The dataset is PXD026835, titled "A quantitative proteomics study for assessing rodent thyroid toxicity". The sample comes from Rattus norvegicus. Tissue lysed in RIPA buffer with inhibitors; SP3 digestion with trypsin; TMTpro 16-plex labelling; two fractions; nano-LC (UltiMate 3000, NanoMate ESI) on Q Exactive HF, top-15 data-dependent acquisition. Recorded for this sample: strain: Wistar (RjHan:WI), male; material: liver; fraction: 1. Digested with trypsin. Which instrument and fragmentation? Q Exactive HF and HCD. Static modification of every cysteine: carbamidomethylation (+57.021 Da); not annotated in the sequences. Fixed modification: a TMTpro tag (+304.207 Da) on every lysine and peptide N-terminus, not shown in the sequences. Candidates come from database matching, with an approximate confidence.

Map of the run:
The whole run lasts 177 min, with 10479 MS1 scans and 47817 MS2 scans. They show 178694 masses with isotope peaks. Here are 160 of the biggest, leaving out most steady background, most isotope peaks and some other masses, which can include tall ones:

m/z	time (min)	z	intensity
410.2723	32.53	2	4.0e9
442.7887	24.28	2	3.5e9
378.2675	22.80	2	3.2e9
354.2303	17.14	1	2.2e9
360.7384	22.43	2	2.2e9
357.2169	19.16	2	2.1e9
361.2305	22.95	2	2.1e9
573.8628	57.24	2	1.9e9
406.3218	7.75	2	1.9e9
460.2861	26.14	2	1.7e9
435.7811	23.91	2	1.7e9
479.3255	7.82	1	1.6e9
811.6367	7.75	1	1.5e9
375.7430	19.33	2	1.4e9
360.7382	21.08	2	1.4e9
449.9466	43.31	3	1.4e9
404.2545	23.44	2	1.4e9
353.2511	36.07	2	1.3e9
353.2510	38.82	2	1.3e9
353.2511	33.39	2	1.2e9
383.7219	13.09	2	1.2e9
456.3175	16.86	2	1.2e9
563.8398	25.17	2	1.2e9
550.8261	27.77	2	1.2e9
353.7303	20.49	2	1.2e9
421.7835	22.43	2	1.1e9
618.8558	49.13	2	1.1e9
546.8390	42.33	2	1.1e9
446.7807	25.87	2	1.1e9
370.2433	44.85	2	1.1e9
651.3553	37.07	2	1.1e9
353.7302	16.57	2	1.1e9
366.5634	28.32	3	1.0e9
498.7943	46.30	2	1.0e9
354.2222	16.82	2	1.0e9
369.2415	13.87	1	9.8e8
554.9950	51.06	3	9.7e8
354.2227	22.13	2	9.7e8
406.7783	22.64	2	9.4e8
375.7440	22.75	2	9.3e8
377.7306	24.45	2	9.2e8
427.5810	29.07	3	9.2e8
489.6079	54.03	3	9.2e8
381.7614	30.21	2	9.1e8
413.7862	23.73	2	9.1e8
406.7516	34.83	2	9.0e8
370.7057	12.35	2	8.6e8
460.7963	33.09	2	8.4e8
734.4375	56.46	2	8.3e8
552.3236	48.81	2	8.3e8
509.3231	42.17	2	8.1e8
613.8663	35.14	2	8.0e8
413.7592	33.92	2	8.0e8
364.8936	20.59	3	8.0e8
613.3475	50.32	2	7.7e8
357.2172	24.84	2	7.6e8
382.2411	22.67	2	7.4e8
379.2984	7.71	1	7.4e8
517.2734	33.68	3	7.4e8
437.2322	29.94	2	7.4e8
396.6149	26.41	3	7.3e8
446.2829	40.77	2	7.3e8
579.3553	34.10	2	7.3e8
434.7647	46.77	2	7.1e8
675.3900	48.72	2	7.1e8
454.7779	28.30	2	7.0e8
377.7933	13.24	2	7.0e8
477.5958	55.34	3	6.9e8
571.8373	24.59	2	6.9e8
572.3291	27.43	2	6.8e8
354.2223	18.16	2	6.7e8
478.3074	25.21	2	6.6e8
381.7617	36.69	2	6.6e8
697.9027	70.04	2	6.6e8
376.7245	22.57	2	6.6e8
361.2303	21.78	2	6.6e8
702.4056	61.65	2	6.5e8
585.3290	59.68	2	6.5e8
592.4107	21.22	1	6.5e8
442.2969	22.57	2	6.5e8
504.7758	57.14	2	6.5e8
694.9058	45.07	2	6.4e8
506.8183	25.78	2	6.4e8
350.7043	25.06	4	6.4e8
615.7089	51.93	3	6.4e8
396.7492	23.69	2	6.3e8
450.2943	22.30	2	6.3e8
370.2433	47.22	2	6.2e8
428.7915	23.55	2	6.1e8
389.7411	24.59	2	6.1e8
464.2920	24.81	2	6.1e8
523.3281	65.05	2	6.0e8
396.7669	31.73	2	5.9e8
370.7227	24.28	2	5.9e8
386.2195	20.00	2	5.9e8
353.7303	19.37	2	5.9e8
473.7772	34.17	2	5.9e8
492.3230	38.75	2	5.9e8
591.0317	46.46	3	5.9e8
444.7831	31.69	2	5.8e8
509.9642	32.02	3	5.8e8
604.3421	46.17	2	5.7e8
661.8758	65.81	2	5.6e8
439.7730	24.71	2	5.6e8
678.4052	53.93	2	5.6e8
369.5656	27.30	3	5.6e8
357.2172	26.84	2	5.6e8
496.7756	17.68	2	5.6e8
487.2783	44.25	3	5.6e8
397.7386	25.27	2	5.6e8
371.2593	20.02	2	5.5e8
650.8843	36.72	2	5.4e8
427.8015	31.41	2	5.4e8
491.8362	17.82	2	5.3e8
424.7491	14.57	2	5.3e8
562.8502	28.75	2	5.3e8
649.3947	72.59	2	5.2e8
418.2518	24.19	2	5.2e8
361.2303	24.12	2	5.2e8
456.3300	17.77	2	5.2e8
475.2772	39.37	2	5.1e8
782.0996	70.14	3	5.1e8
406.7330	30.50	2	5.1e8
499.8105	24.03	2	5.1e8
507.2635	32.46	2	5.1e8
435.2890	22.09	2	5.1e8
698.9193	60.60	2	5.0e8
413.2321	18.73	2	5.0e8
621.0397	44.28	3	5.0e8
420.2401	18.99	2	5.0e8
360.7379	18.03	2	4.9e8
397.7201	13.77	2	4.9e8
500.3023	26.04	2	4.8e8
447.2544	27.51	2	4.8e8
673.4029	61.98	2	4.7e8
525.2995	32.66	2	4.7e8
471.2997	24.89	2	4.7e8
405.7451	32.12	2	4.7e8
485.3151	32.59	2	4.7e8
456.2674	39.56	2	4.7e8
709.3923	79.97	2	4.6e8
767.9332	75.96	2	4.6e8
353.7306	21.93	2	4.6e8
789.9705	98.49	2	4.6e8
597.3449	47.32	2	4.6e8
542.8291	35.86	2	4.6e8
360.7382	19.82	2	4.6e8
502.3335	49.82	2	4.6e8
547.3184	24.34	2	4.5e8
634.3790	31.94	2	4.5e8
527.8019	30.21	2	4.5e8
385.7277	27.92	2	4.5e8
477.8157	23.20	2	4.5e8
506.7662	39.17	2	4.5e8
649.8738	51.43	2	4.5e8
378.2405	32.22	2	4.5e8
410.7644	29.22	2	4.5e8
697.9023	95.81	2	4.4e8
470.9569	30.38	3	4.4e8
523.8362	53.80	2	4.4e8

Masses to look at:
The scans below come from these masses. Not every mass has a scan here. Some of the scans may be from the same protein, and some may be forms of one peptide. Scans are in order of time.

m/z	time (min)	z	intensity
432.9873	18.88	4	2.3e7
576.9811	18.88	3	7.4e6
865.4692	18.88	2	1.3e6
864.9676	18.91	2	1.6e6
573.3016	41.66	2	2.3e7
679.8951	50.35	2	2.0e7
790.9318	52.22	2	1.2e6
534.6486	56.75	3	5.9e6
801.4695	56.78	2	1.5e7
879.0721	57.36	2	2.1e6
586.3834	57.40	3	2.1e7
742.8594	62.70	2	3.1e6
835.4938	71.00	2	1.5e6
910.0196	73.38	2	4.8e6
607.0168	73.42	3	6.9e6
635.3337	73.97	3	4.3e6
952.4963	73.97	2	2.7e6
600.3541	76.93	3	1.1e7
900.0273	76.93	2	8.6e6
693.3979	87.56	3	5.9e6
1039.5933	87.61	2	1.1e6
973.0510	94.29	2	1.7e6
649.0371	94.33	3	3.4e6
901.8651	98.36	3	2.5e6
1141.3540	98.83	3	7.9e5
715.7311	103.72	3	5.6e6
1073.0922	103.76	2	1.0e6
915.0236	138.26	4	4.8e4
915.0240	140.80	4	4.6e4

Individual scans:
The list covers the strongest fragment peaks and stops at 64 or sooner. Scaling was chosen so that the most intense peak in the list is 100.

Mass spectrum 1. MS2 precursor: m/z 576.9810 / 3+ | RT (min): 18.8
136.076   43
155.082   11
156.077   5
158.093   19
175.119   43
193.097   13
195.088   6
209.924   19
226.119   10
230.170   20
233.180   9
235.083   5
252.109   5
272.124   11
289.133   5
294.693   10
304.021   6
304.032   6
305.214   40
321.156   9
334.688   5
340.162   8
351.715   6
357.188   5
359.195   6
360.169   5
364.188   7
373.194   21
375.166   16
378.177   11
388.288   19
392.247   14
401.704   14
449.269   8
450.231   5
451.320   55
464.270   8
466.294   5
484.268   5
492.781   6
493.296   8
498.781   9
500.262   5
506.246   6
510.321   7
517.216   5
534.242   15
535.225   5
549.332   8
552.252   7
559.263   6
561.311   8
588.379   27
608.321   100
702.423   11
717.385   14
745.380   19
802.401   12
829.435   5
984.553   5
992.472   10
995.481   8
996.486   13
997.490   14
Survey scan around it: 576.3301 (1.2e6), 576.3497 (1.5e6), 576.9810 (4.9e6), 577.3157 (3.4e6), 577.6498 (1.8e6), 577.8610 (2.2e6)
Interpreted peaks:
451.320	y1 +K
588.379	y2 +H
294.693	y2(2+)
702.423	y3 +N
351.715	y3(2+)
464.270	y5(2+) +PQ
984.553	y6 +G
492.781	y6(2+)
561.311	y7(2+) +H
392.247	b1 +S
493.296	b2 +T
608.321	b3 +D
745.380	b4 +H
373.194	b4(2+)
802.401	b5 +G
401.704	b5(2+)
450.231	b6(2+) +P
484.268	y6-17(2+)
364.188	b4-18(2+)
717.385	a4
340.162	PQN internal
305.214	tag ion
Peptide candidates:
1. STDHGPQNHK - 99%
From: 10-formyltetrahydrofolate dehydrogenase (Aldh1l2, A0A8I5ZRH3)

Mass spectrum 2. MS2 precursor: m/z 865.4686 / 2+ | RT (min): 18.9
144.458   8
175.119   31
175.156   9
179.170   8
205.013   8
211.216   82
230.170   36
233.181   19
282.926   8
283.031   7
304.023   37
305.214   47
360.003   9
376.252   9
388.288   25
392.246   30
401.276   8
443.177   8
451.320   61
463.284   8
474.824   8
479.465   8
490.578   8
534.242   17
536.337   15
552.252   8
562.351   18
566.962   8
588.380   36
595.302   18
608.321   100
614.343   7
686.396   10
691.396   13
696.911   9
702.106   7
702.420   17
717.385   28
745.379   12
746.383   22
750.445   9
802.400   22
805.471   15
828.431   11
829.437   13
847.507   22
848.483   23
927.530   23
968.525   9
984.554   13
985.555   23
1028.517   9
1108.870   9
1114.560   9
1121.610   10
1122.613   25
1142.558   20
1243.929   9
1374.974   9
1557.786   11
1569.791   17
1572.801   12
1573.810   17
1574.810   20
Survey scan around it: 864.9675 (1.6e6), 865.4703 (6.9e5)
Interpreted peaks:
451.320	y1 +K
588.380	y2 +H
702.420	y3 +N
927.530	y5 +PQ
984.554	y6 +G
1121.610	y7 +H
392.246	b1 +S
608.321	b3 +TD
745.379	b4 +H
802.400	b5 +G
717.385	a4
305.214	tag ion
746.383	b4 13C
985.555	y6 13C
1122.613	y7 13C
Peptide candidates:
1. STDHGPQNHK as its M+1 isotope - 99%
From: 10-formyltetrahydrofolate dehydrogenase (Aldh1l2, A0A8I5ZRH3)

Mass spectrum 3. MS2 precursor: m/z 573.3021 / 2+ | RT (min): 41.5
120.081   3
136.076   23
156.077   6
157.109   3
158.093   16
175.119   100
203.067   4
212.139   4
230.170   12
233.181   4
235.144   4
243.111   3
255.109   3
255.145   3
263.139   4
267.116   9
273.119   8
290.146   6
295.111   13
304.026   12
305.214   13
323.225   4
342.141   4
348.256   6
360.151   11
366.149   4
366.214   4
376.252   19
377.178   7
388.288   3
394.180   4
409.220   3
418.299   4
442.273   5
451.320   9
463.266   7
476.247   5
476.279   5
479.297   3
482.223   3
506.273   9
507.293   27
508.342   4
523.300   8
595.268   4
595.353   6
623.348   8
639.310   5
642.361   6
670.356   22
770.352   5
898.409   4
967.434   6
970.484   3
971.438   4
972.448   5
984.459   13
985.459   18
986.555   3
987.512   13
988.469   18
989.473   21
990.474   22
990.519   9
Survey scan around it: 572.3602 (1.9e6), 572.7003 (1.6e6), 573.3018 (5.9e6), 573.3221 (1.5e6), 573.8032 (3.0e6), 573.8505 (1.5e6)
Interpreted peaks:
175.119	y1 +R
290.146	y2 +D
377.178	y3 +S
476.247	y4 +V
639.310	y5 +Y
770.352	y6 +M
376.252	b1 +A
507.293	b2 +M
670.356	b3 +Y
157.109	y1-18
158.093	y1-17
273.119	y2-17
360.151	y3-17
348.256	a1
479.297	a2
642.361	a3
203.067	SD internal
235.144	YV-28 internal
263.139	YV internal
267.116	MY-28 internal
295.111	MY internal
394.180	MYV internal
136.076	immonium Y
305.214	tag ion
Peptide candidates:
1. AMYVSDR - 99%
From: 10-formyltetrahydrofolate dehydrogenase (Aldh1l2, A0A8I5ZRH3)

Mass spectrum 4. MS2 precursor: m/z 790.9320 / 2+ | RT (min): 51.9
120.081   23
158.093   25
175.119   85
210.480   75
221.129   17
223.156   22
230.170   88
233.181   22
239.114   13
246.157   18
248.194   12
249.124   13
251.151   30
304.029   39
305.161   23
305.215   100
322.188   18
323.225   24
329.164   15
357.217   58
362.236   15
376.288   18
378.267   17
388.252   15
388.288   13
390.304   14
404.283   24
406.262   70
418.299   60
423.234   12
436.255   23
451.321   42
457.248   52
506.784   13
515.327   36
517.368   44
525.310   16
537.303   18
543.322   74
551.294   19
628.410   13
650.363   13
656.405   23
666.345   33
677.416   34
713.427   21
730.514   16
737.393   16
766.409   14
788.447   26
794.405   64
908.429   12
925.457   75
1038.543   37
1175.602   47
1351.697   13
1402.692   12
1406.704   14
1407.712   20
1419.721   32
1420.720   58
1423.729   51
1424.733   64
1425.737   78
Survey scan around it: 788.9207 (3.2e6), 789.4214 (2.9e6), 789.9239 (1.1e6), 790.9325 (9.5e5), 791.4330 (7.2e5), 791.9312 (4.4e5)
Interpreted peaks:
175.119	y1 +R
322.188	y2 +F
423.234	y3 +T
551.294	y4 +Q
650.363	y5 +V
737.393	y6 +S
925.457	y8 +GM
1038.543	y9 +I
1175.602	y10 +H
406.262	b1 +T
543.322	b2 +H
656.405	b3 +I
713.427	b4 +G
158.093	y1-17
305.161	y2-17
908.429	y8-17
525.310	b2-18
457.248	b6-18(2+)
506.784	b7-18(2+)
378.267	a1
515.327	a2
628.410	a3
120.081	immonium F
305.215	tag ion
Peptide candidates:
1. THIGMSVQTFR - 99%
From: 10-formyltetrahydrofolate dehydrogenase (Aldh1l2, A0A8I5ZRH3)

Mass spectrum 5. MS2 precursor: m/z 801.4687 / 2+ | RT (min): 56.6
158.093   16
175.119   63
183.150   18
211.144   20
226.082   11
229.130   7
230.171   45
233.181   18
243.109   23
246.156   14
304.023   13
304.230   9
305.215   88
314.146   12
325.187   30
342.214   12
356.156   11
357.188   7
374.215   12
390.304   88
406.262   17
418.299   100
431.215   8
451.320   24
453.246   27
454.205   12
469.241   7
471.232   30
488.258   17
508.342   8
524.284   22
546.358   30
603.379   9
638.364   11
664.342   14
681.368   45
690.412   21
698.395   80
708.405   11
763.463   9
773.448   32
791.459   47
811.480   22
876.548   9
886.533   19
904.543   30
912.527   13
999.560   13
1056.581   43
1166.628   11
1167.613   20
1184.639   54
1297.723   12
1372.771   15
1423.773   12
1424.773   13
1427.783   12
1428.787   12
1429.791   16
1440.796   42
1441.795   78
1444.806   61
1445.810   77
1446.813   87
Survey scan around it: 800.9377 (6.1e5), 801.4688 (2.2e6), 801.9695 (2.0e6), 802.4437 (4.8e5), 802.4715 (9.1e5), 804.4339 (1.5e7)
Interpreted peaks:
175.119	y1 +R
246.156	y2 +A
374.215	y3 +Q
488.258	y4 +N
698.395	y6 +PI
811.480	y7 +I
912.527	y8 +T
999.560	y9 +S
1056.581	y10 +G
1184.639	y11 +Q
418.299	b1 +I
546.358	b2 +Q
603.379	b3 +G
690.412	b4 +S
791.459	b5 +T
904.543	b6 +I
158.093	y1-17
229.130	y2-17
357.188	y3-17
471.232	y4-17
681.368	y6-17
1166.628	y11-18
1167.613	y11-17
773.448	b5-18
886.533	b6-18
390.304	a1
763.463	a5
876.548	a6
183.150	IP-28 internal
211.144	IP internal
243.109	NQ internal
314.146	NQA internal
325.187	PIN internal
453.246	PINQ internal
524.284	PINQA internal
305.215	tag ion
Peptide candidates:
1. IQGSTIPINQAR - 99%
From: 10-formyltetrahydrofolate dehydrogenase (Aldh1l2, A0A8I5ZRH3)

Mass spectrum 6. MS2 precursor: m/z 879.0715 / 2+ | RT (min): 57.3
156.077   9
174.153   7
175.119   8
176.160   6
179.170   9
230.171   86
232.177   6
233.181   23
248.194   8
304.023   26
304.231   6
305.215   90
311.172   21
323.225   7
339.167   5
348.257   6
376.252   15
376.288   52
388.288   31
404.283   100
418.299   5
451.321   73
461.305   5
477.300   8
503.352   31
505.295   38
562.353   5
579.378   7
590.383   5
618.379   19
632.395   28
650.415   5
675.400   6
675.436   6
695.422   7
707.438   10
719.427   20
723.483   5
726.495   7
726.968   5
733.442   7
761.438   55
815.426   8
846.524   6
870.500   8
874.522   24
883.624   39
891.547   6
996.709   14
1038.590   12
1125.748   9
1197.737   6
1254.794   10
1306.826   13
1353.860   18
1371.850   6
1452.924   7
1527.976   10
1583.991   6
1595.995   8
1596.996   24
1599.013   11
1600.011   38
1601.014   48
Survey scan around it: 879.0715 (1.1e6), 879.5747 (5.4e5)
Interpreted peaks:
451.321	y1 +K
883.624	y2 +K
996.709	y3 +I
1125.748	y4 +E
1254.794	y5 +E
1353.860	y6 +V
404.283	b1 +V
503.352	b2 +V
632.395	b3 +E
761.438	b4 +E
874.522	b5 +I
1306.826	b6 +K
376.288	a1
733.442	a4
846.524	a5
675.436	EIK internal
305.215	tag ion
Peptide candidates:
1. VVEEIKK - 99%
From: 10-formyltetrahydrofolate dehydrogenase (Aldh1l2, A0A8I5ZRH3)

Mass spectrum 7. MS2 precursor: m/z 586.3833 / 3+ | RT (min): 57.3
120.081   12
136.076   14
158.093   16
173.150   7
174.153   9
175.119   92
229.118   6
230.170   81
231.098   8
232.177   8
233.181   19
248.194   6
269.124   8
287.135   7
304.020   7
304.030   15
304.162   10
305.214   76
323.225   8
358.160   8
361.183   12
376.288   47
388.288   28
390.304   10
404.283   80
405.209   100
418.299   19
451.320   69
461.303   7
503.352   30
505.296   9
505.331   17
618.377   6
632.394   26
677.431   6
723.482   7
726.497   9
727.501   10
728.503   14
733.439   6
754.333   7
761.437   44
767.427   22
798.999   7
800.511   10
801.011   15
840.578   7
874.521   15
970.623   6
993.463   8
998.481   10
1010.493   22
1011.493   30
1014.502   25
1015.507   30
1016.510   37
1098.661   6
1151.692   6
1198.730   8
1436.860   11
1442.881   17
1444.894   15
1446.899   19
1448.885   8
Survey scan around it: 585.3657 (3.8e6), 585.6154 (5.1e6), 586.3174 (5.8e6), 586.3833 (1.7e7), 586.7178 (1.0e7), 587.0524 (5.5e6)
Same neutral mass as scan 6, in a different charge state and at about the same time. Recurring here: that scan's b1, b2, b3, b4, b5 and y1.
Interpreted peaks:
451.320	y1 +K
677.431	y6(2+)
404.283	b1 +V
503.352	b2 +V
632.394	b3 +E
761.437	b4 +E
874.521	b5 +I
376.288	a1
733.439	a4
358.160	VEE internal
305.214	tag ion
Peptide candidates:
1. VVEEIKK - 99%
From: 10-formyltetrahydrofolate dehydrogenase (Aldh1l2, A0A8I5ZRH3)

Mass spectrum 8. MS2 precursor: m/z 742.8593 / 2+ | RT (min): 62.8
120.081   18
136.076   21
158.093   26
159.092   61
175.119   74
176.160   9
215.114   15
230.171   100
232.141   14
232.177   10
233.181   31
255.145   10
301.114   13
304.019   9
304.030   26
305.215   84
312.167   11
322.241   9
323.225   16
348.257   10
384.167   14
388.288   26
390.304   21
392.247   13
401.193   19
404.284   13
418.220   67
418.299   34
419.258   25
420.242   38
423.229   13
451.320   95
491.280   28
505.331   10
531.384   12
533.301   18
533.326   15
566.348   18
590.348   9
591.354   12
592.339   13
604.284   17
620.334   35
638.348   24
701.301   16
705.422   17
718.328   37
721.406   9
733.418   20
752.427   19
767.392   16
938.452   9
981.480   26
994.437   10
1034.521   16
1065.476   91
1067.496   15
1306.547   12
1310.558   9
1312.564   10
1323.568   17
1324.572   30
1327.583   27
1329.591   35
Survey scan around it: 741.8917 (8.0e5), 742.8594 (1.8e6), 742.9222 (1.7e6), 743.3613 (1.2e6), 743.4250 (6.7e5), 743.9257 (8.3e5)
Interpreted peaks:
175.119	y1 +R
232.141	y2 +G
418.220	y3 +W
604.284	y5 +GE
718.328	y6 +N
994.437	y8 +FE
1065.476	y9 +A
420.242	b1 +D
491.280	b2 +A
638.348	b3 +F
767.392	b4 +E
938.452	b6 +NG
1067.496	b7 +E
158.093	y1-17
215.114	y2-17
401.193	y3-17
701.301	y6-17
620.334	b3-18
392.247	a1
301.114	ENG internal
120.081	immonium F
159.092	immonium W
305.215	tag ion
Peptide candidates:
1. DAFENGEWGR - 99%
From: 10-formyltetrahydrofolate dehydrogenase (Aldh1l2, A0A8I5ZRH3)

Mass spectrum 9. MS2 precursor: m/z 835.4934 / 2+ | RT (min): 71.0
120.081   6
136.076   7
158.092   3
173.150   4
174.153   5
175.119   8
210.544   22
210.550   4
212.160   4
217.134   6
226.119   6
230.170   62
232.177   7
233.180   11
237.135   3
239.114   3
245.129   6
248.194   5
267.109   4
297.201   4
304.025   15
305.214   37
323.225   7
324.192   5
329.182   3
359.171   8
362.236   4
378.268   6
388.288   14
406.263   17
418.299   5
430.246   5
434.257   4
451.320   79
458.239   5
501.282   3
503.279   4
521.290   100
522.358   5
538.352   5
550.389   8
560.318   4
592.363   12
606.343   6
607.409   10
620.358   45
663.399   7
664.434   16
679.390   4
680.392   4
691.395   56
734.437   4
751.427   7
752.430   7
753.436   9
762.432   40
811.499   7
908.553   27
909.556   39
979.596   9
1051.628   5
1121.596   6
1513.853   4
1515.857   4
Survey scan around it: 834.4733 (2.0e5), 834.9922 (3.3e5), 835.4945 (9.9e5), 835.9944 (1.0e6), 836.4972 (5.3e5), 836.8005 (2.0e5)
Interpreted peaks:
451.320	y1 +K
550.389	y2 +V
607.409	y3 +G
664.434	y4 +G
811.499	y5 +F
908.553	y6 +P
979.596	y7 +A
406.263	b1 +T
521.290	b2 +D
620.358	b3 +V
691.395	b4 +A
762.432	b5 +A
503.279	b2-18
378.268	a1
592.363	a3
663.399	a4
734.437	a5
217.134	PF-28 internal
245.129	PF internal
359.171	PFGG internal
458.239	PFGGV internal
120.081	immonium F
305.214	tag ion
Peptide candidates:
1. TDVAAPFGGVK - 99%
From: 10-formyltetrahydrofolate dehydrogenase (Aldh1l2, A0A8I5ZRH3)

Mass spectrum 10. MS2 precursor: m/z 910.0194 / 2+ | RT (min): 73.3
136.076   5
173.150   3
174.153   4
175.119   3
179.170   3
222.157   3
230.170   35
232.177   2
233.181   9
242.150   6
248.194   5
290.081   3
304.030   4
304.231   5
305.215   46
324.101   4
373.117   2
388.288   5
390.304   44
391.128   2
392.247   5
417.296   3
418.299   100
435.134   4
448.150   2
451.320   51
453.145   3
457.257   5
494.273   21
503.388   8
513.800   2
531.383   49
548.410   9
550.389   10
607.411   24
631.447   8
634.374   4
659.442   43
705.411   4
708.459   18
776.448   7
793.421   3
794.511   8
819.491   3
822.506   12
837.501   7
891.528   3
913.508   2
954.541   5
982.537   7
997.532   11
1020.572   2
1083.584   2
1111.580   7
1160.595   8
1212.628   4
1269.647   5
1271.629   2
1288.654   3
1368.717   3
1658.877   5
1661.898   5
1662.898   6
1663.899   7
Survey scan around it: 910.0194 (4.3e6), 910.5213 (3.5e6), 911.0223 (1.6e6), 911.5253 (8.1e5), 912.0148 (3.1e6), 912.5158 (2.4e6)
Interpreted peaks:
451.320	y1 +K
550.389	y2 +V
607.411	y3 +G
708.459	y4 +T
837.501	y5 +E
997.532	y6 +C
1160.595	y7 +Y
1288.654	y8 +Q
418.299	b1 +L
531.383	b2 +L
659.442	b3 +Q
822.506	b4 +Y
982.537	b5 +C
1111.580	b6 +E
1212.628	b7 +T
1269.647	b8 +G
1368.717	b9 +V
819.491	y5-18
1271.629	y8-17
390.304	a1
503.388	a2
631.447	a3
794.511	a4
954.541	a5
1083.584	a6
242.150	LQ internal
290.081	CE internal
324.101	YC internal
373.117	CET-18 internal
391.128	CET internal
435.134	YCE-18 internal
448.150	CETG internal
453.145	YCE internal
136.076	immonium Y
305.215	tag ion
Peptide candidates:
1. LLQYCETGVK - 99%
From: 10-formyltetrahydrofolate dehydrogenase (Aldh1l2, A0A8I5ZRH3)

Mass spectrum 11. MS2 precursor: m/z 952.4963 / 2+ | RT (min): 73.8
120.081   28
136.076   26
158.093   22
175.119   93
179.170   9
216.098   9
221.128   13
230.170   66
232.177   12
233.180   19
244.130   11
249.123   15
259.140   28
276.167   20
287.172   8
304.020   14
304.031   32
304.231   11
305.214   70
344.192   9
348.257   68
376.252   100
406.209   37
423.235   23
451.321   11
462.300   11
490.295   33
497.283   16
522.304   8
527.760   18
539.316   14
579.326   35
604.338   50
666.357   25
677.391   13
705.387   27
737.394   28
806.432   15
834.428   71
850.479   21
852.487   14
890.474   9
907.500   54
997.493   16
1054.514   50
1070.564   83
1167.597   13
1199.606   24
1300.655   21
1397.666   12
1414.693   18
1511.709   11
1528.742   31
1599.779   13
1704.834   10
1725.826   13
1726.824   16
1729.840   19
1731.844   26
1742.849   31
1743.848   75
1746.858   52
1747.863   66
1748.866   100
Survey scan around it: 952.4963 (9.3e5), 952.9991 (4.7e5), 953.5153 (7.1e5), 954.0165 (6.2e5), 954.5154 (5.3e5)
Interpreted peaks:
175.119	y1 +R
276.167	y2 +T
423.235	y3 +F
522.304	y4 +V
579.326	y5 +G
666.357	y6 +S
737.394	y7 +A
850.479	y8 +L
907.500	y9 +G
1070.564	y10 +Y
1199.606	y11 +E
1300.655	y12 +T
1414.693	y13 +N
1528.742	y14 +N
376.252	b1 +A
490.295	b2 +N
604.338	b3 +N
705.387	b4 +T
834.428	b5 +E
997.493	b6 +Y
1054.514	b7 +G
1167.597	b8 +L
158.093	y1-17
259.140	y2-17
406.209	y3-17
890.474	y9-17
1397.666	y13-17
1511.709	y14-17
348.257	a1
462.300	a2
677.391	a4
806.432	a5
216.098	NT internal
221.128	FT-28 internal
244.130	SGV internal
249.123	FT internal
120.081	immonium F
136.076	immonium Y
305.214	tag ion
Peptide candidates:
1. ANNTEYGLASGVFTR - 99%
From: 10-formyltetrahydrofolate dehydrogenase (Aldh1l2, A0A8I5ZRH3)

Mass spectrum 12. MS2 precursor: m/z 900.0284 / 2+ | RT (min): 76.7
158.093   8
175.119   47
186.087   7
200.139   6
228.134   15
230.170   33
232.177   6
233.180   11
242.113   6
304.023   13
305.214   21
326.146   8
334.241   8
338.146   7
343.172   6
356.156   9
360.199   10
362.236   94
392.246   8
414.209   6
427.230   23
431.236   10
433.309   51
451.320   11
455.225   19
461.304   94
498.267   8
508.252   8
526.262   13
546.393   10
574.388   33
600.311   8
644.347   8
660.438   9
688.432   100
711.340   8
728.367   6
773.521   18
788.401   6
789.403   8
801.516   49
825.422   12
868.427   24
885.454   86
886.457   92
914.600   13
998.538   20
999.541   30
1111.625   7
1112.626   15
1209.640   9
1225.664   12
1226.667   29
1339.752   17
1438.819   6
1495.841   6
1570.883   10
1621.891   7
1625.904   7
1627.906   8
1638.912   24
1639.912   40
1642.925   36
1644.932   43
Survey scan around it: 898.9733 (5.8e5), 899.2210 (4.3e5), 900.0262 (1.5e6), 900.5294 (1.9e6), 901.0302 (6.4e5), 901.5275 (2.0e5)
Interpreted peaks:
175.119	y1 +R
360.199	y3 +GQ
431.236	y4 +A
644.347	y7 +GGV
788.401	y9 +GS
885.454	y10 +P
998.538	y11 +I
1111.625	y12 +I
1225.664	y13 +N
362.236	b1 +G
461.304	b2 +V
574.388	b3 +I
688.432	b4 +N
801.516	b5 +I
914.600	b6 +I
158.093	y1-17
343.172	y3-17
414.209	y4-17
868.427	y10-17
334.241	a1
433.309	a2
546.393	a3
660.438	a4
773.521	a5
186.087	GQ internal
200.139	IN-28 internal
228.134	IN internal
242.113	PGS internal
356.156	PGSGG internal
455.225	PGSGGV internal
305.214	tag ion
886.457	y10 13C
Peptide candidates:
1. GVINIIPGSGGVAGQR - 99%
From: 10-formyltetrahydrofolate dehydrogenase (Aldh1l2, A0A8I5ZRH3)

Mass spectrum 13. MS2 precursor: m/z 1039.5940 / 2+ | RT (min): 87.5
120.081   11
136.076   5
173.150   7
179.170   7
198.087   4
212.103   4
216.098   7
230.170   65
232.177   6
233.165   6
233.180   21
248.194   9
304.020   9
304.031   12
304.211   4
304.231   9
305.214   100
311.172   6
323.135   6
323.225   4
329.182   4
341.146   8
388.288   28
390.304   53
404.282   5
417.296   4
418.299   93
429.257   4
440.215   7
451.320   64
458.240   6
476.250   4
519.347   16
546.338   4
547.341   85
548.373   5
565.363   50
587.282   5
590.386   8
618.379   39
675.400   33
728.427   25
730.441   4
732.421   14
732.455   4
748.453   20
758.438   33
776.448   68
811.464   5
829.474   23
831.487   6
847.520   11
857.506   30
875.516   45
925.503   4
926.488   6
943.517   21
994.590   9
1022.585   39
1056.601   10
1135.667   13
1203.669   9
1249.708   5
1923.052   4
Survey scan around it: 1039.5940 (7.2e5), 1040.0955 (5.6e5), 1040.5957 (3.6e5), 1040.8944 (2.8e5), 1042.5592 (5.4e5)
Interpreted peaks:
451.320	y1 +K
565.363	y2 +N
728.427	y3 +Y
829.474	y4 +T
943.517	y5 +N
1056.601	y6 +I
1203.669	y7 +F
418.299	b1 +L
547.341	b2 +E
618.379	b3 +A
675.400	b4 +G
776.448	b5 +T
875.516	b6 +V
1022.585	b7 +F
1135.667	b8 +I
1249.708	b9 +N
811.464	y4-18
925.503	y5-18
926.488	y5-17
758.438	b5-18
857.506	b6-18
390.304	a1
519.347	a2
590.386	a3
748.453	a5
847.520	a6
994.590	a7
198.087	NT-18 internal
216.098	NT internal
311.172	INT-18 internal
329.182	INT internal
476.250	FINT internal
120.081	immonium F
136.076	immonium Y
305.214	tag ion
Peptide candidates:
1. LEAGTVFINTYNK - 99%
From: 10-formyltetrahydrofolate dehydrogenase (Aldh1l2, A0A8I5ZRH3)

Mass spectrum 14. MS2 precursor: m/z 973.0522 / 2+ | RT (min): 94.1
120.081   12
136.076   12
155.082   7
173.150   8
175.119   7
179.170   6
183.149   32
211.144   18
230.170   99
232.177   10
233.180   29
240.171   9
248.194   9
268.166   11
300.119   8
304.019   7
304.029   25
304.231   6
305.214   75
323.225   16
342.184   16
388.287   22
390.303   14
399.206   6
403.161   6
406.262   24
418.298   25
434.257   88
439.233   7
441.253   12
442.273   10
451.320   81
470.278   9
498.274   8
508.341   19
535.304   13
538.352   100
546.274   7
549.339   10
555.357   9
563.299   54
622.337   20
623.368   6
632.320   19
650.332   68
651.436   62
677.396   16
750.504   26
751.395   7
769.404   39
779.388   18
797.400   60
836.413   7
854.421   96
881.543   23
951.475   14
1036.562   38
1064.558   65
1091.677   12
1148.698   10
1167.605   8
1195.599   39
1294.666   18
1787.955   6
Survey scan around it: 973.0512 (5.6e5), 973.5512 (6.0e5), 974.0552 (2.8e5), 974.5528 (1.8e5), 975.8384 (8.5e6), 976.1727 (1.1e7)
Interpreted peaks:
451.320	y1 +K
538.352	y2 +S
651.436	y3 +I
750.504	y4 +V
881.543	y5 +M
1091.677	y7 +PI
1148.698	y8 +G
434.257	b1 +E
563.299	b2 +E
650.332	b3 +S
797.400	b4 +F
854.421	b5 +G
951.475	b6 +P
1064.558	b7 +I
1195.599	b8 +M
1294.666	b9 +V
632.320	b3-18
779.388	b4-18
836.413	b5-18
406.262	a1
535.304	a2
622.337	a3
769.404	a4
1036.562	a7
1167.605	a8
155.082	GP internal
183.149	PI-28 internal
211.144	PI internal
268.166	GPI internal
342.184	PIM internal
399.206	GPIM internal
441.253	PIMV internal
120.081	immonium F
305.214	tag ion
Peptide candidates:
1. EESFGPIMVISK - 99%
From: 10-formyltetrahydrofolate dehydrogenase (Aldh1l2, A0A8I5ZRH3)

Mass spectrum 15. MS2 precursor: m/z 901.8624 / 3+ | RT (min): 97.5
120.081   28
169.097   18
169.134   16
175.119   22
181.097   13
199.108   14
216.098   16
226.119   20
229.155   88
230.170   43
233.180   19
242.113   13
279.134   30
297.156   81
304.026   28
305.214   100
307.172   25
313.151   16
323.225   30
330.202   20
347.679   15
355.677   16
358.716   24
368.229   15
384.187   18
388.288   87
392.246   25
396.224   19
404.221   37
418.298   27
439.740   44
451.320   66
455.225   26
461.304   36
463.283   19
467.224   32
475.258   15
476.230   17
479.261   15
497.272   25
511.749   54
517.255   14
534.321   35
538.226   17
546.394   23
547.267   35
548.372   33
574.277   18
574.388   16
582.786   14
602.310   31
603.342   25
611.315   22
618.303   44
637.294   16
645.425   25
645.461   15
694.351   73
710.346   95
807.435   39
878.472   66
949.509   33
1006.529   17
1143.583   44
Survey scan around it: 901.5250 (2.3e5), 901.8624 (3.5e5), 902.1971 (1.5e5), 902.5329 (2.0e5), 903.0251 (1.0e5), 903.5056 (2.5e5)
Interpreted peaks:
229.155	y2 +PL
330.202	y3 +T
392.246	b1 +S
463.283	b2 +A
534.321	b3 +A
694.351	b4 +C
807.435	b5 +L
878.472	b6 +A
949.509	b7 +A
1006.529	b8 +G
297.156	PAQ internal
396.224	PAQV internal
497.272	PAQVT internal
645.461	VLK internal
305.214	tag ion
Peptide candidates:
1. SAACLAAGNTLVLKPAQVTPL - 99%
From: 10-formyltetrahydrofolate dehydrogenase (Aldh1l2, A0A8I5ZRH3)

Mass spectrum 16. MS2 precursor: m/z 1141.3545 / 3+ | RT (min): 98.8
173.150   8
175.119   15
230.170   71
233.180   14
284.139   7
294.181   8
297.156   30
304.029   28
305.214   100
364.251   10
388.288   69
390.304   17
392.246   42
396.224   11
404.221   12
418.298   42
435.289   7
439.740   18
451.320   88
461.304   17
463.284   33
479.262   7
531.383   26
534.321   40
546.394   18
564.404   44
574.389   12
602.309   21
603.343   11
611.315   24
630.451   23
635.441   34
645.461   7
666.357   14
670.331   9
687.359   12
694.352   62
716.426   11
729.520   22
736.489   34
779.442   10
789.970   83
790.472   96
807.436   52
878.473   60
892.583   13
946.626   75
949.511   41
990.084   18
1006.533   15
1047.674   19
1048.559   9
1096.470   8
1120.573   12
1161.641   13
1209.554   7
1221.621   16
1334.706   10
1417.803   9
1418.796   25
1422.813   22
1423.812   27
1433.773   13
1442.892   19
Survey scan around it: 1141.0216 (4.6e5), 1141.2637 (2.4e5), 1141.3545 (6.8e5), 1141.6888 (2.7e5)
Interpreted peaks:
451.320	y1 +K
564.404	y2 +L
635.441	y3 +A
736.489	y4 +T
946.626	y6 +PL
1047.674	y7 +T
1442.892	y11
392.246	b1 +S
463.284	b2 +A
534.321	b3 +A
694.352	b4 +C
807.436	b5 +L
878.473	b6 +A
949.511	b7 +A
1006.533	b8 +G
1120.573	b9 +N
1221.621	b10 +T
1334.706	b11 +L
1433.773	b12 +V
990.084	b14(2+) +LK
546.394	y2-18
364.251	a1
435.289	a2
666.357	a4
779.442	a5
297.156	PAQ internal
396.224	PAQV internal
645.461	VLK internal
305.214	tag ion
Peptide candidates:
1. SAACLAAGNTLVLKPAQVTPLTALK as its M+1 isotope - 99%
From: 10-formyltetrahydrofolate dehydrogenase (Aldh1l2, A0A8I5ZRH3)

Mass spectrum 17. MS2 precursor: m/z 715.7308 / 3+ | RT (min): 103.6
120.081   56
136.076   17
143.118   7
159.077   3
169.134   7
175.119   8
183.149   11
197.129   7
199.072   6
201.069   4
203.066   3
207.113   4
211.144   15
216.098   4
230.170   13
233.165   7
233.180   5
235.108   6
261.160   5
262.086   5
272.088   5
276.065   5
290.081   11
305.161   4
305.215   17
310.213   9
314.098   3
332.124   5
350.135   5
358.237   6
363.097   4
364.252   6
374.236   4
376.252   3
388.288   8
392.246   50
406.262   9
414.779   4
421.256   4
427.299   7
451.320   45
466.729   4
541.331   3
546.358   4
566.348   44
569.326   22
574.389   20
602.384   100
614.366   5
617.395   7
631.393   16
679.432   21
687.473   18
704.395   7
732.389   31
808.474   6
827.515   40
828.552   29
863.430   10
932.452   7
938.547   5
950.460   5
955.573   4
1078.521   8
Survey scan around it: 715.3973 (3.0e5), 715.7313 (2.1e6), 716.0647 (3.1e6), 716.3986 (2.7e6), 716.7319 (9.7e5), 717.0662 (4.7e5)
Interpreted peaks:
451.320	y1 +K
566.348	y2 +D
679.432	y3 +L
808.474	y4 +E
392.246	b1 +S
602.384	b3 +PL
828.552	b5 +II
364.252	a1
574.389	a3
183.149	PL-28 internal
203.066	SD internal
207.113	FS-28 internal
211.144	PL internal
233.165	IF-28 internal
235.108	FS internal
261.160	IF internal
262.086	CE-28 internal
276.065	DC internal
290.081	CE internal
332.124	FSD-18 internal
350.135	FSD internal
363.097	SDC internal
120.081	immonium F
305.215	tag ion
Peptide candidates:
1. SPLIIFSDCELDK - 99%
From: 10-formyltetrahydrofolate dehydrogenase (Aldh1l2, A0A8I5ZRH3)

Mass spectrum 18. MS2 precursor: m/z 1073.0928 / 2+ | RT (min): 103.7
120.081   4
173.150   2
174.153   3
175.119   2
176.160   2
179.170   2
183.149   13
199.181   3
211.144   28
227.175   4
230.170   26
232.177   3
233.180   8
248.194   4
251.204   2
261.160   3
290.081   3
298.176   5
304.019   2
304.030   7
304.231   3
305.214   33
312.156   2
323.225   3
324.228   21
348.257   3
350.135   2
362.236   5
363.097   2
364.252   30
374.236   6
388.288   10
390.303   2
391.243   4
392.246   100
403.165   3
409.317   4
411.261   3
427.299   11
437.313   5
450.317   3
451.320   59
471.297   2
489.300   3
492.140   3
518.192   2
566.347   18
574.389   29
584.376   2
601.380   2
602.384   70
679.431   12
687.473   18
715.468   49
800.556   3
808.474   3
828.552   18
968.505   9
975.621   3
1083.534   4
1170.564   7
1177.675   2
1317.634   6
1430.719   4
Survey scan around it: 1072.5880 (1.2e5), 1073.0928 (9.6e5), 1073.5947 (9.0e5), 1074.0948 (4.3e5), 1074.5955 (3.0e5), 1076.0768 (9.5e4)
Same neutral mass as scan 17, at another charge and at about the same time. Recurring here: that scan's b1, b3, b5, y1, y2, y3 and y4.
Interpreted peaks:
451.320	y1 +K
566.347	y2 +D
679.431	y3 +L
808.474	y4 +E
968.505	y5 +C
1083.534	y6 +D
1170.564	y7 +S
1317.634	y8 +F
1430.719	y9 +I
392.246	b1 +S
489.300	b2 +P
602.384	b3 +L
715.468	b4 +I
828.552	b5 +I
975.621	b6 +F
1177.675	b8 +SD
584.376	b3-18
364.252	a1
574.389	a3
687.473	a4
800.556	a5
183.149	PL-28 internal
199.181	LI-28 internal
211.144	PL internal
227.175	LI internal
261.160	IF internal
290.081	CE internal
324.228	PLI internal
350.135	FSD internal
363.097	SDC internal
403.165	CEL internal
437.313	PLII internal
492.140	SDCE internal
518.192	DCEL internal
120.081	immonium F
305.214	tag ion
Peptide candidates:
1. SPLIIFSDCELDK - 99%
From: 10-formyltetrahydrofolate dehydrogenase (Aldh1l2, A0A8I5ZRH3)

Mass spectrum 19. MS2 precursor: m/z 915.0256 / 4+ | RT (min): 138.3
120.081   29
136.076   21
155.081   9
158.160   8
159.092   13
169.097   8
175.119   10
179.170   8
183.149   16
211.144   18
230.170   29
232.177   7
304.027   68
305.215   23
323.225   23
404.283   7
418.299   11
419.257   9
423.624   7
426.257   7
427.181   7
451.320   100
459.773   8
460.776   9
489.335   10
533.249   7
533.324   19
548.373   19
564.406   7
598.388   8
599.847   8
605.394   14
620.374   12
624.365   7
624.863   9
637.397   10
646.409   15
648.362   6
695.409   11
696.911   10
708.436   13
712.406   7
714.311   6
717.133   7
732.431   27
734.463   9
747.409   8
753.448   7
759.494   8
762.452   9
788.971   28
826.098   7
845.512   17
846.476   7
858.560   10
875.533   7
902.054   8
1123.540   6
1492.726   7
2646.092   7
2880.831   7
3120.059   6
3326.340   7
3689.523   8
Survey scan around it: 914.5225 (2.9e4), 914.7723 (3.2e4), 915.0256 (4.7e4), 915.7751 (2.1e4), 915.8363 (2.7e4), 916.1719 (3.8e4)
Interpreted peaks:
451.320	y1 +K
637.397	y2 +W
708.436	y3 +A
696.911	b7(2+)
732.431	b8(2+) +A
788.971	b9(2+) +I
845.512	b10(2+) +I
902.054	b11(2+) +I
620.374	y2-17
136.076	immonium Y
159.092	immonium W
305.215	tag ion
Peptide candidates:
1. KEPLGVCAIIIPWNYPLMMLAWK as its M+1 isotope - 90%
From: 10-formyltetrahydrofolate dehydrogenase (Aldh1l2, A0A8I5ZRH3)

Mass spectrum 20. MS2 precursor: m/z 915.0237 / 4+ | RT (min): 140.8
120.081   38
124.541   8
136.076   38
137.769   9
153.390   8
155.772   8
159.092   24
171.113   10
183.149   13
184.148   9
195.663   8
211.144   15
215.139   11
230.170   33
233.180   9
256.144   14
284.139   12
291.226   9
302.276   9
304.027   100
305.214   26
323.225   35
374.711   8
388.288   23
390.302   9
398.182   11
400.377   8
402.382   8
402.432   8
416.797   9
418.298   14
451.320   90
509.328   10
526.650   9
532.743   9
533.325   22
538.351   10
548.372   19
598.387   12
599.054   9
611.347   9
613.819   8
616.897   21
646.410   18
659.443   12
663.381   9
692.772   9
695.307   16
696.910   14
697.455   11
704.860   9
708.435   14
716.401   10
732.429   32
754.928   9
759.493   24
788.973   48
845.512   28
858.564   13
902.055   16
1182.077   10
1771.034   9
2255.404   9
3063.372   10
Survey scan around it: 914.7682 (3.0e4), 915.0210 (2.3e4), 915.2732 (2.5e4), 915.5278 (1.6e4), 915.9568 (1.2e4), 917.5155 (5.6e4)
Interpreted peaks:
451.320	y1 +K
708.435	y3 +AW
616.897	b6(2+)
696.910	b7(2+) +C
732.429	b8(2+) +A
788.973	b9(2+) +I
845.512	b10(2+) +I
902.055	b11(2+) +I
398.182	PWN internal
136.076	immonium Y
159.092	immonium W
305.214	tag ion
Peptide candidates:
1. KEPLGVCAIIIPWNYPLMMLAWK as its M+1 isotope - 70%
2. KEPLGVCAIIIPWN[Deamidated]YPLMMLAWK - 20%
A deamidated peptide is hard to tell from a heavier isotope of the unmodified one.
From: 10-formyltetrahydrofolate dehydrogenase (Aldh1l2, A0A8I5ZRH3)

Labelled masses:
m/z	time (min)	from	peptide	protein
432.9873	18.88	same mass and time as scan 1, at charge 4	STDHGPQNHK	Aldh1l2
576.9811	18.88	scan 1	STDHGPQNHK	Aldh1l2
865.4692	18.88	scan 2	STDHGPQNHK as its M+1 isotope	Aldh1l2
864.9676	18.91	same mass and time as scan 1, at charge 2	STDHGPQNHK	Aldh1l2
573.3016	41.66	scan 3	AMYVSDR	Aldh1l2
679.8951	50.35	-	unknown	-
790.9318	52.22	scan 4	THIGMSVQTFR	Aldh1l2
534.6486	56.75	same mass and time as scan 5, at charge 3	IQGSTIPINQAR	Aldh1l2
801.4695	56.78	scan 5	IQGSTIPINQAR	Aldh1l2
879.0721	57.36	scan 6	VVEEIKK	Aldh1l2
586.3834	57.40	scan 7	VVEEIKK	Aldh1l2
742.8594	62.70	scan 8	DAFENGEWGR	Aldh1l2
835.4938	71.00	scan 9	TDVAAPFGGVK	Aldh1l2
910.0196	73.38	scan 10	LLQYCETGVK	Aldh1l2
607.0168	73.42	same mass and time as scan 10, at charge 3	LLQYCETGVK	Aldh1l2
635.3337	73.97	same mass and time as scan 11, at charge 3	ANNTEYGLASGVFTR	Aldh1l2
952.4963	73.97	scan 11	ANNTEYGLASGVFTR	Aldh1l2
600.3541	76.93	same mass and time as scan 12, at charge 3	GVINIIPGSGGVAGQR	Aldh1l2
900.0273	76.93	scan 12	GVINIIPGSGGVAGQR	Aldh1l2
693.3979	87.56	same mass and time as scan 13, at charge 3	LEAGTVFINTYNK	Aldh1l2
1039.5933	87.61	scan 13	LEAGTVFINTYNK	Aldh1l2
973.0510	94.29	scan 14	EESFGPIMVISK	Aldh1l2
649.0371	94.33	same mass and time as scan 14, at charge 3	EESFGPIMVISK	Aldh1l2
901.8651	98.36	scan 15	SAACLAAGNTLVLKPAQVTPL	Aldh1l2
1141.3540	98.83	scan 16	SAACLAAGNTLVLKPAQVTPLTALK as its M+1 isotope	Aldh1l2
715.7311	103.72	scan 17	SPLIIFSDCELDK	Aldh1l2
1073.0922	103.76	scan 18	SPLIIFSDCELDK	Aldh1l2
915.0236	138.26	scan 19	KEPLGVCAIIIPWNYPLMMLAWK as its M+1 isotope	Aldh1l2
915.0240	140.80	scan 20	KEPLGVCAIIIPWNYPLMMLAWK as its M+1 isotope (uncertain)	Aldh1l2

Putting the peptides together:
- Scans 1, 2, 3, 4, 5, 6, 7, 8, 9, 10, 11, 12, 13, 14, 15, 16, 17, 18, 19 and 20: 16 peptides of 10-formyltetrahydrofolate dehydrogenase (Aldh1l2, A0A8I5ZRH3). These scans cover residues 491-500, 542-552, 561-572, 582-629, 642-657, 699-711, 748-754, 764-773, 779-788, 824-835, 848-862 and 867-897 of its 923 residues.